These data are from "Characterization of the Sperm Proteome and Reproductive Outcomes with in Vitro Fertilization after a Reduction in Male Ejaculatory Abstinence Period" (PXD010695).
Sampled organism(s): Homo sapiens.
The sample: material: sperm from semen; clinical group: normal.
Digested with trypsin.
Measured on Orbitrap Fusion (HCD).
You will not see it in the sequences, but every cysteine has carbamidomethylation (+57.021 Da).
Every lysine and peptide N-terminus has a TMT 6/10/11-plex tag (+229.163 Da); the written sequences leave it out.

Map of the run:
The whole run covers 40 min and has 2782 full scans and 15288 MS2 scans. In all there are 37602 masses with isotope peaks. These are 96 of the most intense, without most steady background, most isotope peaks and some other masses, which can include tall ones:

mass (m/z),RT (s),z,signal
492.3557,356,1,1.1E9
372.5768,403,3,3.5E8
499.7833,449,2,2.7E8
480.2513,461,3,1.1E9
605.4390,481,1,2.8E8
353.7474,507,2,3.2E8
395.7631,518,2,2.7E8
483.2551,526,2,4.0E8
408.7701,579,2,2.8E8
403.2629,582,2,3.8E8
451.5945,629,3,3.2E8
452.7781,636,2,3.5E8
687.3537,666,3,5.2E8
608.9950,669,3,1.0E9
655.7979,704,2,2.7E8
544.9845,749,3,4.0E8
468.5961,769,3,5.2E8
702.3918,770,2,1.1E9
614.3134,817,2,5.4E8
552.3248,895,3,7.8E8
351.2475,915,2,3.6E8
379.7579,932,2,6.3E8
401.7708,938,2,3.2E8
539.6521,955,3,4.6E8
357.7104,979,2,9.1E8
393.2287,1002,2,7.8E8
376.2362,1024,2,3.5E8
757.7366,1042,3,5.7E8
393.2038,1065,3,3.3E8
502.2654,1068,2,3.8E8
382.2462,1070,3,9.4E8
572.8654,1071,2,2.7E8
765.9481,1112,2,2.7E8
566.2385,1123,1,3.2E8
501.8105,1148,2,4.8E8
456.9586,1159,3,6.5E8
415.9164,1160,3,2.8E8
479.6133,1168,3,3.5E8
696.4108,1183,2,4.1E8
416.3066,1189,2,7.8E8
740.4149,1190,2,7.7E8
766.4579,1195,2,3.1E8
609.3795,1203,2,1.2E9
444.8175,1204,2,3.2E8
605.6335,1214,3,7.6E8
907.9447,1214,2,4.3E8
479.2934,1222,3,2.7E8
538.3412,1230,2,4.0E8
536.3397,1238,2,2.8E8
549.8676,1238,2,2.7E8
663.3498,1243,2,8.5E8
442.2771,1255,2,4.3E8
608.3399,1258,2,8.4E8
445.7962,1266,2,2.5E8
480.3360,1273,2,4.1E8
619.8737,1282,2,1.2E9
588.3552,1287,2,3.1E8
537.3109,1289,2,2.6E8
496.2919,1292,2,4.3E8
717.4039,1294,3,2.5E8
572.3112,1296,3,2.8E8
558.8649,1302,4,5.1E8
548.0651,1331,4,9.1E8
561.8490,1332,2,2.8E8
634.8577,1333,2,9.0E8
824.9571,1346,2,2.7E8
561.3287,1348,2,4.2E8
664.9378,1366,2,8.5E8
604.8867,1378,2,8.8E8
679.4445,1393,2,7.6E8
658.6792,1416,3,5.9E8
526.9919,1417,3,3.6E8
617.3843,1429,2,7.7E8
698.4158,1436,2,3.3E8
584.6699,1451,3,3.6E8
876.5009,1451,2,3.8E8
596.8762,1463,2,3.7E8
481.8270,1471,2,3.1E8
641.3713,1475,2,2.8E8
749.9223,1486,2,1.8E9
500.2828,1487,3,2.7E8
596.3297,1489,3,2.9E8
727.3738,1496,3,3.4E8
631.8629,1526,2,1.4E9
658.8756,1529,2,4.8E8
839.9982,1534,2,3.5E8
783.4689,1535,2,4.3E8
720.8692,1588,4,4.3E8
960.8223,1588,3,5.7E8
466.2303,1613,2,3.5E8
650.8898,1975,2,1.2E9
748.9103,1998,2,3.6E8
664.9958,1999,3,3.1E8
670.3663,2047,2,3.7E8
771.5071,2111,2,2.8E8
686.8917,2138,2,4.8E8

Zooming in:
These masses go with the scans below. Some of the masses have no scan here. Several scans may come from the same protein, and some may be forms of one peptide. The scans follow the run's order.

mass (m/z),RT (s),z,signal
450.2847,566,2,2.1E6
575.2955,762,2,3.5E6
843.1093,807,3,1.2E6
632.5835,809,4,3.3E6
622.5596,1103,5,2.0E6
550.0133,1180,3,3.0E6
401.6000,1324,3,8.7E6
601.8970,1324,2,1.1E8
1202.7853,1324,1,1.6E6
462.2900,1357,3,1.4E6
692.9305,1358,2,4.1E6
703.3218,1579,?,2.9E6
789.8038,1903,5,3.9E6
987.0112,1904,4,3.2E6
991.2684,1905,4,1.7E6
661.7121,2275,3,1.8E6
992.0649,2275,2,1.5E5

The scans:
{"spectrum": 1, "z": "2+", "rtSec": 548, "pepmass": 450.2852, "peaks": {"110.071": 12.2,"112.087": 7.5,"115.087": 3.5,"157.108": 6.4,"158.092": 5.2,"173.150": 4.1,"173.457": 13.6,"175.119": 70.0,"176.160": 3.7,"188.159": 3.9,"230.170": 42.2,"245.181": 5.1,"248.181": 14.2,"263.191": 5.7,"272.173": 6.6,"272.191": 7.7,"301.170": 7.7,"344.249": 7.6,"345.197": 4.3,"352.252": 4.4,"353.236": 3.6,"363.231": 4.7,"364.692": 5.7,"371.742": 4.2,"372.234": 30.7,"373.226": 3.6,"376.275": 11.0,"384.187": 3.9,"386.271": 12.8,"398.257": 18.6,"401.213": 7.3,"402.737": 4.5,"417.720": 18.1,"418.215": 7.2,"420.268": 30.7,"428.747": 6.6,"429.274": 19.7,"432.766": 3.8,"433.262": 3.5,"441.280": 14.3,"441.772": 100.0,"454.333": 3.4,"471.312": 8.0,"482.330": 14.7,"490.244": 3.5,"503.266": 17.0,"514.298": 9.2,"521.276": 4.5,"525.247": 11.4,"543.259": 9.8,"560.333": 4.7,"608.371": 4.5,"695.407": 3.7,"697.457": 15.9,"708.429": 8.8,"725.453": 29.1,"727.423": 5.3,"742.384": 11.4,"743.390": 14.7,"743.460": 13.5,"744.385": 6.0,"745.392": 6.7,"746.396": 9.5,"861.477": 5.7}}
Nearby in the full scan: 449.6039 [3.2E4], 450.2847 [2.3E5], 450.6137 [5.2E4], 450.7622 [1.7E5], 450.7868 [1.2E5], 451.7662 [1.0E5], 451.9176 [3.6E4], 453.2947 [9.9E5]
Matches: none found

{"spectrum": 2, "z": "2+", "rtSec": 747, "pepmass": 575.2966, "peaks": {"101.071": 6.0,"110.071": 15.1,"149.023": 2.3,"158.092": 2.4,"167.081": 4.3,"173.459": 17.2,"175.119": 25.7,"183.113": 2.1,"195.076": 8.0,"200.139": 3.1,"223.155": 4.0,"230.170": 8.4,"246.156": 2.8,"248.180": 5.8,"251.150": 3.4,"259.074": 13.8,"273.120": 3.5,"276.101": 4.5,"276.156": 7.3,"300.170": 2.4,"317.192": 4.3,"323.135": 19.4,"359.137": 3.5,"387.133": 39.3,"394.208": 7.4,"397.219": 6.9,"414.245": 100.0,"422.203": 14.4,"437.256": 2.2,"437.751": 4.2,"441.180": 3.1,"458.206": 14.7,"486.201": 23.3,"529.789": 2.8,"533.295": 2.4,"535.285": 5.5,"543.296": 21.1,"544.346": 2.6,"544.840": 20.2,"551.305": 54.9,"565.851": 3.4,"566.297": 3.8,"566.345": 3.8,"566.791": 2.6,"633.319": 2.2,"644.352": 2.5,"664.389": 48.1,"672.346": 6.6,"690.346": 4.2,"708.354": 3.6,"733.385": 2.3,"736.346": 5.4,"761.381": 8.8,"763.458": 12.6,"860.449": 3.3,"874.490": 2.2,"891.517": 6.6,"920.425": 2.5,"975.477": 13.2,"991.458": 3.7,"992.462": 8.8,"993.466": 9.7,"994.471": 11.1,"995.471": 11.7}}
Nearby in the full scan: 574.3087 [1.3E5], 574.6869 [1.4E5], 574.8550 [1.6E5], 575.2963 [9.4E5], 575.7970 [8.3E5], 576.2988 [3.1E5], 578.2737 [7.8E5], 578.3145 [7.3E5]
Matches:
#1 GSVCGAVDR	0.90
Peaks accounted for: 158.092 = y(1)-NH3, 175.119 = y(1), 230.170 = whole tag, 273.120 = y(2)-NH3, 566.297 = precursor-H2O(2+), 633.319 = b(4), 690.346 = b(5), 733.385 = a(6), 761.381 = b(6), 860.449 = b(7), 975.477 = b(8)

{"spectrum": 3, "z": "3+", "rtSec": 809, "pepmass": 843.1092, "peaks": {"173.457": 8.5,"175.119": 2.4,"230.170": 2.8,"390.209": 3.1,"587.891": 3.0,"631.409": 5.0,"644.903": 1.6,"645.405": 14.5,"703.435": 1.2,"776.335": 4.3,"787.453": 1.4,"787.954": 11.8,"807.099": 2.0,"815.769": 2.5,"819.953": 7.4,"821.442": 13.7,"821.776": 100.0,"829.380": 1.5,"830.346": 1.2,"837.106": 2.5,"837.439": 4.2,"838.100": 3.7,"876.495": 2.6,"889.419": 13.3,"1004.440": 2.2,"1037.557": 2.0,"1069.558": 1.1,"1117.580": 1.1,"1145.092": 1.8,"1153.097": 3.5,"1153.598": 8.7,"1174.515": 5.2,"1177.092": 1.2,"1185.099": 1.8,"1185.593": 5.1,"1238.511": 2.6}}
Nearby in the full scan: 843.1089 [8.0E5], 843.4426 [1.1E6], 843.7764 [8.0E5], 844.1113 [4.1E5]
Matches:
#1 KKTEDM[Oxidation]SDLPCESQR	0.99
Peaks accounted for: 175.119 = y(1), 230.170 = whole tag, 390.209 = y(3), 587.891 = b(4)(2+), 645.405 = b(5)(2+), 776.335 = y(6), 819.953 = b(8)(2+), 821.776 = precursor-CH4SO(3+), 837.106 = precursor-H2O(3+), 837.439 = precursor-NH3(3+), 876.495 = b(9)(2+), 889.419 = y(7), 1004.440 = y(8), 1069.558 = b(12)(2+), 1174.515 = y(10)-CH4SO, 1177.092 = b(14)(2+), 1238.511 = y(10)

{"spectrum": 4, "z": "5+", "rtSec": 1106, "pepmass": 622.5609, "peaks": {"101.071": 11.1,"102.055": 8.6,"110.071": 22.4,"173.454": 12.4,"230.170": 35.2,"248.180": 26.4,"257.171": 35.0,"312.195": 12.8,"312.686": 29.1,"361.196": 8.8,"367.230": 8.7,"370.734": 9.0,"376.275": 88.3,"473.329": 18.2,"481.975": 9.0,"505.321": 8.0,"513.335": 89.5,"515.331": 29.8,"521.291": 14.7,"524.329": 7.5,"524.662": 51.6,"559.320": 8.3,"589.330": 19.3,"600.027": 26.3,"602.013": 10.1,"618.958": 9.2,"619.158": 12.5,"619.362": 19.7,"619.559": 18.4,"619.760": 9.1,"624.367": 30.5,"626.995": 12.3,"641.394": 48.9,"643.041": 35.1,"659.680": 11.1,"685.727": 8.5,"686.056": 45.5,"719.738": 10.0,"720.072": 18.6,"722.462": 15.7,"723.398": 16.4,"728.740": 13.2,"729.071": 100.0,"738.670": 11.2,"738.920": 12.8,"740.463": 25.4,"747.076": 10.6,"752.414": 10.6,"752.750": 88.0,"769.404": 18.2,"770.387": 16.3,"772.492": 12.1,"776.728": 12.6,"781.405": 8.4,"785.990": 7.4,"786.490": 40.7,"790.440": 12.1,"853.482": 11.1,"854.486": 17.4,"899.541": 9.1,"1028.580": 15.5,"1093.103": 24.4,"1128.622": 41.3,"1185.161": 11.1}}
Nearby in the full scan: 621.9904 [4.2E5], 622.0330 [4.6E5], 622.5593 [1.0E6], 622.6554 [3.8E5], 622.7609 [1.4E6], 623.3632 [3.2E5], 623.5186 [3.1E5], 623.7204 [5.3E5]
Matches:
#1 LKKEEQQPEEEEALVQHK	0.99
Peaks accounted for: 101.071 = Imm-Q, 102.055 = Imm-E, 110.071 = Imm-H, 230.170 = whole tag, 257.171 = y(2)(2+), 312.686 = y(3)-NH3(2+), 370.734 = y(4)(2+), 376.275 = y(1), 481.975 = b(6)(3+), 513.335 = y(2), 524.662 = b(7)(3+), 600.027 = b(9)(3+), 618.958 = precursor-H2O(5+), 619.158 = precursor-NH3(5+), 619.362 = precursor-NH3(5+) iso1, 619.559 = precursor-NH3(5+) iso2, 619.760 = precursor-NH3(5+) iso3, 624.367 = y(3)-NH3, 641.394 = y(3), 643.041 = b(10)(3+), 686.056 = b(11)(3+), 722.462 = b(6)(2+), 729.071 = b(12)(3+), 740.463 = y(4), 752.750 = b(13)(3+), 769.404 = y(11)(2+), 786.490 = b(7)(2+), 790.440 = b(14)(3+), 899.541 = b(9)(2+), 1028.580 = b(11)(2+), 1093.103 = b(12)(2+), 1128.622 = b(13)(2+), 1185.161 = b(14)(2+)

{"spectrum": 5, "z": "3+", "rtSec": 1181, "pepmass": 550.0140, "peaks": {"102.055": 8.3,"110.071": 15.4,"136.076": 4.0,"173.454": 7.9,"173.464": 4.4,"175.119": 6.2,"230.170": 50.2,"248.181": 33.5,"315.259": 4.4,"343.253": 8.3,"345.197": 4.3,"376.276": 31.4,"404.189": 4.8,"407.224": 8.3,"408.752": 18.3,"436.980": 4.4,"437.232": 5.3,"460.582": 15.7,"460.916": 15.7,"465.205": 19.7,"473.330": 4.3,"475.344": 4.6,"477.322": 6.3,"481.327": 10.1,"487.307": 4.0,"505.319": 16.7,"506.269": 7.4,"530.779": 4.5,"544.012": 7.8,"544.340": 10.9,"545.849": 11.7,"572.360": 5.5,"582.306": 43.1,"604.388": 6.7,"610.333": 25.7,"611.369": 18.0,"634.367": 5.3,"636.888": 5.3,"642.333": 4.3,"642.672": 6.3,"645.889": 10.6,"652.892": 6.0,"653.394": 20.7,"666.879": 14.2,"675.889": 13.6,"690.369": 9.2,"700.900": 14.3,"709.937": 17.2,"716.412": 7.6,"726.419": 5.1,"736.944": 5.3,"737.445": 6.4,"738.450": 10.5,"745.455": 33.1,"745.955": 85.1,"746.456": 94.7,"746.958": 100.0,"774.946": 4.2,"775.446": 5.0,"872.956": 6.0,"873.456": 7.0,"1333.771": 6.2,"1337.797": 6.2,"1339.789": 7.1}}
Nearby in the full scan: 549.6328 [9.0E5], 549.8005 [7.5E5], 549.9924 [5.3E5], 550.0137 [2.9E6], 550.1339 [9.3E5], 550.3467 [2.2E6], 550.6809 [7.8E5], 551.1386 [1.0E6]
Matches:
#1 LNSLKEEK	0.55
#2 something else	0.45
Peaks accounted for: 102.055 = Imm-E, 230.170 = whole tag, 315.259 = a(1), 343.253 = b(1), 376.276 = y(1), 487.307 = y(2)-H2O, 505.319 = y(2), 544.012 = precursor-H2O(3+), 544.340 = precursor-NH3(3+), 572.360 = b(6)(2+), 634.367 = y(3), 636.888 = b(7)(2+), 653.394 = y(7)(2+)

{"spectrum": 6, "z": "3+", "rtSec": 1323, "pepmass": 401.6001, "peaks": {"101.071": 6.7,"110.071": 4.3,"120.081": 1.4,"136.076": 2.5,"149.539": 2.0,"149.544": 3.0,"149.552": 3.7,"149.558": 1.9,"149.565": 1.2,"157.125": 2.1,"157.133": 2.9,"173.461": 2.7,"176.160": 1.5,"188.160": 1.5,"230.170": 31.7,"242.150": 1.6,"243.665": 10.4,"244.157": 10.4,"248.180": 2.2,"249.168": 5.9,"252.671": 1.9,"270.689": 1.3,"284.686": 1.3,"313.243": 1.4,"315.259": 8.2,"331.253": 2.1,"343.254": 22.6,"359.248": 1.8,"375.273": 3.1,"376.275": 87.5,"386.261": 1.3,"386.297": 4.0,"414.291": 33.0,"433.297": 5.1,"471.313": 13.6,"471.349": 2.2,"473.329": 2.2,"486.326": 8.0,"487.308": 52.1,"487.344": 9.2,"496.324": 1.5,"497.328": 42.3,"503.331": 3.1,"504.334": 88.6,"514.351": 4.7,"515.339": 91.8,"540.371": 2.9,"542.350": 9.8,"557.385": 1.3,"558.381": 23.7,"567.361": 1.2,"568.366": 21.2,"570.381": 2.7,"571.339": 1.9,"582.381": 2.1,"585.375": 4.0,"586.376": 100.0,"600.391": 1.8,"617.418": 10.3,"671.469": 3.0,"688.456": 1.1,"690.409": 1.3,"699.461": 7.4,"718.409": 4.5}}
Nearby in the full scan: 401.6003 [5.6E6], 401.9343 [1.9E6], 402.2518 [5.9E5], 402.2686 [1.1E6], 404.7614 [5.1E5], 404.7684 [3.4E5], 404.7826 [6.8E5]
Matches:
#1 LATALQK	0.98
Peaks accounted for: 101.071 = Imm-Q, 230.170 = whole tag, 242.150 = internal-LQ, 244.157 = y(2)-NH3(2+), 252.671 = y(2)(2+), 315.259 = a(1), 343.254 = b(1), 359.248 = y(1)-NH3, 376.275 = y(1), 386.297 = a(2), 414.291 = b(2), 486.326 = y(2)-H2O, 487.308 = y(2)-NH3, 487.344 = a(3), 497.328 = b(3)-H2O, 504.334 = y(2), 515.339 = b(3), 558.381 = a(4), 568.366 = b(4)-H2O, 586.376 = b(4), 600.391 = y(3)-NH3, 617.418 = y(3), 671.469 = a(5), 688.456 = y(4), 699.461 = b(5)

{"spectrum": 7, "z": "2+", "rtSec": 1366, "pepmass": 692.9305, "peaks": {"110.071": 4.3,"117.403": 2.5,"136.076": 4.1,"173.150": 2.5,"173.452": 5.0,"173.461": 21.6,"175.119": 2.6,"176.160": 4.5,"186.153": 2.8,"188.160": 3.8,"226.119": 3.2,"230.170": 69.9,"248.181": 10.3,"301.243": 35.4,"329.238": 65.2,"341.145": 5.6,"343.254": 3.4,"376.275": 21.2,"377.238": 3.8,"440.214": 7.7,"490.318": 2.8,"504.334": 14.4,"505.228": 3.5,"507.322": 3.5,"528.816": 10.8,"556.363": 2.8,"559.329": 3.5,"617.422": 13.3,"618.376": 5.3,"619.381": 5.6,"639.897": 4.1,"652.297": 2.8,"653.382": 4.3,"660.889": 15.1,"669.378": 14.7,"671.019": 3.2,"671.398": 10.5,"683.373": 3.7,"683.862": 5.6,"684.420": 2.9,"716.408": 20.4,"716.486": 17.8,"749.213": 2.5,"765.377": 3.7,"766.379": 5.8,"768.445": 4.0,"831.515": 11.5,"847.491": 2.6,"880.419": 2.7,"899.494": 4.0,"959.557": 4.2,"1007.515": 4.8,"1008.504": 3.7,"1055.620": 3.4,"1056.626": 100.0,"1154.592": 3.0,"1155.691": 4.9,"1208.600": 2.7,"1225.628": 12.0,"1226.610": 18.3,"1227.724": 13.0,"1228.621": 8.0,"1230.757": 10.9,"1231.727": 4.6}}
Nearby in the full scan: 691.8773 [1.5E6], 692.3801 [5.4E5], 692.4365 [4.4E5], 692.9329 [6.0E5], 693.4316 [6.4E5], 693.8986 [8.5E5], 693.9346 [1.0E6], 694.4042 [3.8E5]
Matches:
#1 VPQDVLQK	0.99
Peaks accounted for: 226.119 = internal-PQ, 230.170 = whole tag, 301.243 = a(1), 329.238 = b(1), 341.145 = internal-PQD, 376.275 = y(1), 440.214 = internal-PQDV, 504.334 = y(2), 528.816 = y(7)(2+), 617.422 = y(3), 669.378 = b(4), 684.420 = precursor-NH3(2+), 716.486 = y(4), 768.445 = b(5), 831.515 = y(5), 1056.626 = y(7)

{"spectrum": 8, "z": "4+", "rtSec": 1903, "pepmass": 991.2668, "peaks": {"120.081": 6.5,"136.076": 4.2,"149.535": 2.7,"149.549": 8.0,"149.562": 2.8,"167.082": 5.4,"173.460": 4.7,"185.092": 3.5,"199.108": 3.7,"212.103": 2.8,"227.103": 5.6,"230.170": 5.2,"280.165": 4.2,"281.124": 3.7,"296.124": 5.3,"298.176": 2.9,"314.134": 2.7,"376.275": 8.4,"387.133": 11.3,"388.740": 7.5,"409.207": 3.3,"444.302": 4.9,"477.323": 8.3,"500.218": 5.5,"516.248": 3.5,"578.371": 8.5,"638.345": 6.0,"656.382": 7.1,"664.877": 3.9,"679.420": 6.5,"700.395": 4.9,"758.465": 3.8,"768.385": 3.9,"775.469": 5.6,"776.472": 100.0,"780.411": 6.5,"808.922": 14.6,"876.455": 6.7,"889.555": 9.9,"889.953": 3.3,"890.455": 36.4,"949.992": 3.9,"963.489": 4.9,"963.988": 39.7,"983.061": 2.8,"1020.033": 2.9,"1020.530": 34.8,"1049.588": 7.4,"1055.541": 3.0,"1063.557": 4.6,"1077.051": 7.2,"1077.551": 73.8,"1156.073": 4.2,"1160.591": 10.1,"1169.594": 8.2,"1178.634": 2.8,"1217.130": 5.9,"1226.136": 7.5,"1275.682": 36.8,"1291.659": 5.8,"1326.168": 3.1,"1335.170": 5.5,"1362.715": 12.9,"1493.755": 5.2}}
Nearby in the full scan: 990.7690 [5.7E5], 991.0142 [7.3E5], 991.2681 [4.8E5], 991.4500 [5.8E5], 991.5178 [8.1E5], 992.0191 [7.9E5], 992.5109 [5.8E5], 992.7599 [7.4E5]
Matches:
#1 TLPDKGEEACGYFLNPSLM[Oxidation]SPECLPTTTK at M+2	0.85
#2 something else	0.15
Peaks accounted for: 120.081 = Imm-F, 136.076 = Imm-Y, 167.082 = internal-PS-H2O, 185.092 = internal-PS, 199.108 = internal-PT, 212.103 = internal-NP, 227.103 = internal-PE, 230.170 = whole tag, 280.165 = internal-PSL-H2O, 296.124 = internal-SPE-H2O, 298.176 = internal-PSL, 314.134 = internal-SPE, 376.275 = y(1), 387.133 = internal-PEC, 388.740 = y(5)(2+), 444.302 = b(2), 477.323 = y(2), 500.218 = internal-PECL, 578.371 = y(3), 638.345 = y(9)(2+), 656.382 = b(4), 664.877 = b(8)(2+), 679.420 = y(4), 700.395 = b(9)(2+), 758.465 = y(5)-H2O, 776.472 = y(5), 780.411 = b(10)(2+), 808.922 = b(11)(2+), 889.555 = y(6), 890.455 = b(12)(2+), 963.988 = b(13)(2+), 1020.530 = b(14)(2+), 1049.588 = y(7), 1077.551 = b(15)(2+), 1160.591 = b(17)-H2O(2+), 1169.594 = b(17)(2+), 1178.634 = y(8), 1217.130 = b(18)-H2O(2+), 1226.136 = b(18)(2+), 1275.682 = y(9), 1362.715 = y(10)

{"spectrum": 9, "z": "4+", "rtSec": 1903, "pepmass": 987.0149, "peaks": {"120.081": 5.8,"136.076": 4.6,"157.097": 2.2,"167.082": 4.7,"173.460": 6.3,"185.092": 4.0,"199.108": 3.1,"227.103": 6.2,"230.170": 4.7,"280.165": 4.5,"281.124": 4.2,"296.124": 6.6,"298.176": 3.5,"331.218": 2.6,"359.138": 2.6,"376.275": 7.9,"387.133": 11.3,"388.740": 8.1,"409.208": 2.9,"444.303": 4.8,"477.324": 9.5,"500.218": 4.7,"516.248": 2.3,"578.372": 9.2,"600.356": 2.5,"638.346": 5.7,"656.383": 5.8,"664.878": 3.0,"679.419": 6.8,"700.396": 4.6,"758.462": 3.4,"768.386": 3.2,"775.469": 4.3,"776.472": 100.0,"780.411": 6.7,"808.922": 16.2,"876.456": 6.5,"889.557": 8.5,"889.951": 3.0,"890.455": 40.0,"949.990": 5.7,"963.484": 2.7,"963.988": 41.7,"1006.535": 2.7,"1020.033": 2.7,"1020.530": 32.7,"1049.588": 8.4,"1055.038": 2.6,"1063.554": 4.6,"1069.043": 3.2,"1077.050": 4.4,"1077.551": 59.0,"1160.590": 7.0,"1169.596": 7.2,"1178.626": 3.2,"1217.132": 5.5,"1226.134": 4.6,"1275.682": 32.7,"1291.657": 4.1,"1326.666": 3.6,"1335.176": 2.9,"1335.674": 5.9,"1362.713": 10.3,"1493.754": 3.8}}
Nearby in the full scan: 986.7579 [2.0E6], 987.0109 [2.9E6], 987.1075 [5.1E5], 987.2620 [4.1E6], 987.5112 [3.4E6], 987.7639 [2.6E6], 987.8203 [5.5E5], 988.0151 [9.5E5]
Matches:
#1 TLPDKGEEACGYFLNPSLMSPECLPTTTK at M+1	0.99
Peaks accounted for: 120.081 = Imm-F, 136.076 = Imm-Y, 157.097 = internal-PS-CO, 167.082 = internal-PS-H2O, 185.092 = internal-PS, 199.108 = internal-PT, 227.103 = internal-PE, 230.170 = whole tag, 280.165 = internal-PSL-H2O, 298.176 = internal-PSL, 331.218 = b(1), 376.275 = y(1), 387.133 = internal-PEC, 388.740 = y(5)(2+), 444.303 = b(2), 477.324 = y(2), 500.218 = internal-PECL, 516.248 = internal-PSLMS, 578.372 = y(3), 600.356 = b(7)(2+), 638.346 = y(9)(2+), 656.383 = b(4), 664.878 = b(8)(2+), 679.419 = y(4), 700.396 = b(9)(2+), 758.462 = y(5)-H2O, 776.472 = y(5), 780.411 = b(10)(2+), 808.922 = b(11)(2+), 889.557 = y(6), 890.455 = b(12)(2+), 963.988 = b(13)(2+), 1020.530 = b(14)(2+), 1049.588 = y(7), 1069.043 = b(15)-NH3(2+), 1077.551 = b(15)(2+), 1160.590 = b(17)-H2O(2+), 1169.596 = b(17)(2+), 1178.626 = y(8), 1217.132 = b(18)-H2O(2+), 1226.134 = b(18)(2+), 1275.682 = y(9), 1291.657 = b(19)(2+), 1326.666 = b(20)-NH3(2+), 1335.176 = b(20)(2+), 1335.674 = b(20)(2+) iso1, 1362.713 = y(10), 1493.754 = y(11)

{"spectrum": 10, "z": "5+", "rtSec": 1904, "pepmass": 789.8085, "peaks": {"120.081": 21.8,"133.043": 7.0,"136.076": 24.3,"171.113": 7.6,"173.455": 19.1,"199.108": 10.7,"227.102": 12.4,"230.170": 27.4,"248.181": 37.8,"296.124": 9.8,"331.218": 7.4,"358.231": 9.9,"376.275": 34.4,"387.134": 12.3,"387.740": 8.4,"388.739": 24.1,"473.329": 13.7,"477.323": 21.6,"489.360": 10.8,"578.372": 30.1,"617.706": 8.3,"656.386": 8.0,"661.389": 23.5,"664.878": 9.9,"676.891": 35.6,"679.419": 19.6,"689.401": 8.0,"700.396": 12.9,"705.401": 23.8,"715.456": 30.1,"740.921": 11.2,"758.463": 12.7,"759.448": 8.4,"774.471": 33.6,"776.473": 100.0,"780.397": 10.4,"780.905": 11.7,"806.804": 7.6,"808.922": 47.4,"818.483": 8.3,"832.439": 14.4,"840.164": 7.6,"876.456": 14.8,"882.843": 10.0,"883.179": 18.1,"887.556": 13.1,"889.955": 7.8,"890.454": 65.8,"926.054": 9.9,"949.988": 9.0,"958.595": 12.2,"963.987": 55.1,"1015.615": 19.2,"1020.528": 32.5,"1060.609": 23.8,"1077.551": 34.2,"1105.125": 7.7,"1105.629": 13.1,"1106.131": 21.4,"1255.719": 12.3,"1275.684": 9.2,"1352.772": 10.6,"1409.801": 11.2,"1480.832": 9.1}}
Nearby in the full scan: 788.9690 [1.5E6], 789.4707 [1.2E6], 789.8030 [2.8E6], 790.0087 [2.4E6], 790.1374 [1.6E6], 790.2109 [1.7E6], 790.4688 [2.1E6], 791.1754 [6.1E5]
Matches:
#1 TLPDKGEEACGYFLNPSLMSPECLPTTTK at M+1	0.98
Peaks accounted for: 120.081 = Imm-F, 133.043 = Imm-C(cam), 136.076 = Imm-Y, 171.113 = internal-PT-CO, 199.108 = internal-PT, 227.102 = internal-PE, 230.170 = whole tag, 331.218 = b(1), 376.275 = y(1), 387.134 = internal-PEC, 388.739 = y(5)(2+), 477.323 = y(2), 578.372 = y(3), 656.386 = b(4), 664.878 = b(8)(2+), 679.419 = y(4), 700.396 = b(9)(2+), 758.463 = y(5)-H2O, 759.448 = y(5)-NH3, 776.473 = y(5), 808.922 = b(11)(2+), 890.454 = b(12)(2+), 963.987 = b(13)(2+), 1020.528 = b(14)(2+), 1077.551 = b(15)(2+), 1275.684 = y(9)

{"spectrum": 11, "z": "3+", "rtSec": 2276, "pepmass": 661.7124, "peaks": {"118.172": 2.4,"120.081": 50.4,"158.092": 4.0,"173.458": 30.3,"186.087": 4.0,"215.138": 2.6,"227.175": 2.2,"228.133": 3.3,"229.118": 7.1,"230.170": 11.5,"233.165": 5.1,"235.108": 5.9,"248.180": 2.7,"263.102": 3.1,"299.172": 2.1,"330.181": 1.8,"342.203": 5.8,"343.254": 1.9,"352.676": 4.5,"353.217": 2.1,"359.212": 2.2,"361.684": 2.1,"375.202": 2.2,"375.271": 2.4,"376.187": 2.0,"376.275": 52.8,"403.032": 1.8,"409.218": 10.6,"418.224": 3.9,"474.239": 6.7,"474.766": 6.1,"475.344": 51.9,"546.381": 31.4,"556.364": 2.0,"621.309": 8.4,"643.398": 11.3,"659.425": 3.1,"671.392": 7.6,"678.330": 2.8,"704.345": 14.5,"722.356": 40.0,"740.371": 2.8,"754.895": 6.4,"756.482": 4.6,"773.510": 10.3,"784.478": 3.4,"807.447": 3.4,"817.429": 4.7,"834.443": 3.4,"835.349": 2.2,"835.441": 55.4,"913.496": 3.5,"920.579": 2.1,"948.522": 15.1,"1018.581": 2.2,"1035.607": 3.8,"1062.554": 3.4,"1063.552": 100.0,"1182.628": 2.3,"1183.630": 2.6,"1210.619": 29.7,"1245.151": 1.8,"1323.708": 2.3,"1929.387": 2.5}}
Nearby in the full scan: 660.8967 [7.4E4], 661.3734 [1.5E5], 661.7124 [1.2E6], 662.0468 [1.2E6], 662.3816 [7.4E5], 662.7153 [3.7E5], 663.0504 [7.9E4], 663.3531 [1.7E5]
Matches:
#1 EDFTLLDFINAVK	0.99
Peaks accounted for: 120.081 = Imm-F, 158.092 = internal-NA-CO, 186.087 = internal-NA, 215.138 = internal-TL, 227.175 = internal-LL, 228.133 = internal-IN, 229.118 = internal-LD, 230.170 = whole tag, 235.108 = internal-DF-CO, 263.102 = internal-DF, 299.172 = internal-INA, 342.203 = internal-LLD, 359.212 = b(1), 375.202 = internal-FIN, 376.187 = internal-LDF, 376.275 = y(1), 474.239 = b(2), 475.344 = y(2), 546.381 = y(3), 621.309 = b(3), 643.398 = y(4)-NH3, 704.345 = b(4)-H2O, 722.356 = b(4), 756.482 = y(5)-NH3, 773.510 = y(5), 807.447 = a(5), 817.429 = b(5)-H2O, 835.441 = b(5), 920.579 = y(6), 948.522 = b(6), 1018.581 = y(7)-NH3, 1035.607 = y(7), 1063.552 = b(7), 1182.628 = a(8), 1183.630 = a(8) iso1, 1210.619 = b(8), 1323.708 = b(9)

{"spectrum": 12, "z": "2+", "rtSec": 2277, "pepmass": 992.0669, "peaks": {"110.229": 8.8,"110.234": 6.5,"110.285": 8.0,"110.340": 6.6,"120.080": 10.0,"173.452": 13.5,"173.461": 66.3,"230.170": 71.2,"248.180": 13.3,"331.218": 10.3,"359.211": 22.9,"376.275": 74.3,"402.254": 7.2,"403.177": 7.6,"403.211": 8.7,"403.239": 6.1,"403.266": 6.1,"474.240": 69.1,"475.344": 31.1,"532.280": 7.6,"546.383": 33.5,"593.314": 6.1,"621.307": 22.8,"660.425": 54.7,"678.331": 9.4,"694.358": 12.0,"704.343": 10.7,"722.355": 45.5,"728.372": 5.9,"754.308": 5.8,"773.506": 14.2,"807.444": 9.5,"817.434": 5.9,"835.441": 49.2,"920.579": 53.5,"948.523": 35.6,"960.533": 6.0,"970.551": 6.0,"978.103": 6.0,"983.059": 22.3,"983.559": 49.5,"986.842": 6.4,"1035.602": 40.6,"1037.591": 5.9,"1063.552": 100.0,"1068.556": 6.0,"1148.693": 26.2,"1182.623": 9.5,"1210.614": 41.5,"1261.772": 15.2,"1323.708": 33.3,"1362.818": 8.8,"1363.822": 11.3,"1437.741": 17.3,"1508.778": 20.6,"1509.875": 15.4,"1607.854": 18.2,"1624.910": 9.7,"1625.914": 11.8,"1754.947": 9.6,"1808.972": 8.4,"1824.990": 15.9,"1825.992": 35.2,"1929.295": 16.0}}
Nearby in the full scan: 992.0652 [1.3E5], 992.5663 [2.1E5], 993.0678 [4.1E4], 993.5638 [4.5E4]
Same neutral mass as scan 11, at another charge and at about the same time. The peaks in common include scan 11's b(8), b(9), y(1), y(2), y(3), y(5), y(6) and y(7).
Matches:
#1 EDFTLLDFINAVK	0.99
Peaks accounted for: 120.080 = Imm-F, 230.170 = whole tag, 331.218 = a(1), 359.211 = b(1), 376.275 = y(1), 474.240 = b(2), 475.344 = y(2), 546.383 = y(3), 593.314 = a(3), 621.307 = b(3), 660.425 = y(4), 694.358 = a(4), 704.343 = b(4)-H2O, 722.355 = b(4), 773.506 = y(5), 807.444 = a(5), 817.434 = b(5)-H2O, 835.441 = b(5), 920.579 = y(6), 948.523 = b(6), 983.059 = precursor-H2O(2+), 983.559 = precursor-NH3(2+), 1035.602 = y(7), 1063.552 = b(7), 1148.693 = y(8), 1182.623 = a(8), 1210.614 = b(8), 1261.772 = y(9), 1323.708 = b(9), 1362.818 = y(10), 1363.822 = y(10) iso1, 1437.741 = b(10), 1508.778 = b(11), 1509.875 = y(11), 1607.854 = b(12), 1624.910 = y(12), 1625.914 = y(12) iso1

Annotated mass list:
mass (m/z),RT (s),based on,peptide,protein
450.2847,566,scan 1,unknown,-
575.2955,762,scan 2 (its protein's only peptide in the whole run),GSVCGAVDR,WSCD1 (rests on one peptide)
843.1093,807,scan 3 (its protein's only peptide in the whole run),KKTEDM[Oxidation]SDLPCESQR,POC1B (rests on one peptide)
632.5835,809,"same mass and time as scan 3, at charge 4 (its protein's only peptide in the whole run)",KKTEDM[Oxidation]SDLPCESQR,POC1B (rests on one peptide)
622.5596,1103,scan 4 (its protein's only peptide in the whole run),LKKEEQQPEEEEALVQHK,WDR91 (rests on one peptide)
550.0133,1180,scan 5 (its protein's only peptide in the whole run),LNSLKEEK (uncertain),"CCDC146, if the peptide is right (rests on one peptide)"
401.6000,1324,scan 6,LATALQK,TPM4 (or a close relative)
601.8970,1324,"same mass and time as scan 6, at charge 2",LATALQK,TPM4 (or a close relative)
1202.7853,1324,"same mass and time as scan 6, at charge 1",LATALQK,TPM4 (or a close relative)
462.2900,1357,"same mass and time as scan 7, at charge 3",VPQDVLQK,SEPHS1
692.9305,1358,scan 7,VPQDVLQK,SEPHS1
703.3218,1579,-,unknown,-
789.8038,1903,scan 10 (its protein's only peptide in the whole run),TLPDKGEEACGYFLNPSLMSPECLPTTTK at M+1,POC1B (rests on one peptide)
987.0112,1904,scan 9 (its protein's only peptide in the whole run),TLPDKGEEACGYFLNPSLMSPECLPTTTK at M+1,POC1B (rests on one peptide)
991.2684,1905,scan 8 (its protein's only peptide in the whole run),TLPDKGEEACGYFLNPSLM[Oxidation]SPECLPTTTK at M+2,POC1B (rests on one peptide)
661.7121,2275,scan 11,EDFTLLDFINAVK,UBA6
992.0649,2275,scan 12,EDFTLLDFINAVK,UBA6

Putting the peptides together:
- Scans 3, 8, 9 and 10: 2 peptides of POC1 centriolar protein homolog B (POC1B, Q8TC44). These scans cover residues 379-422 of its 478 residues.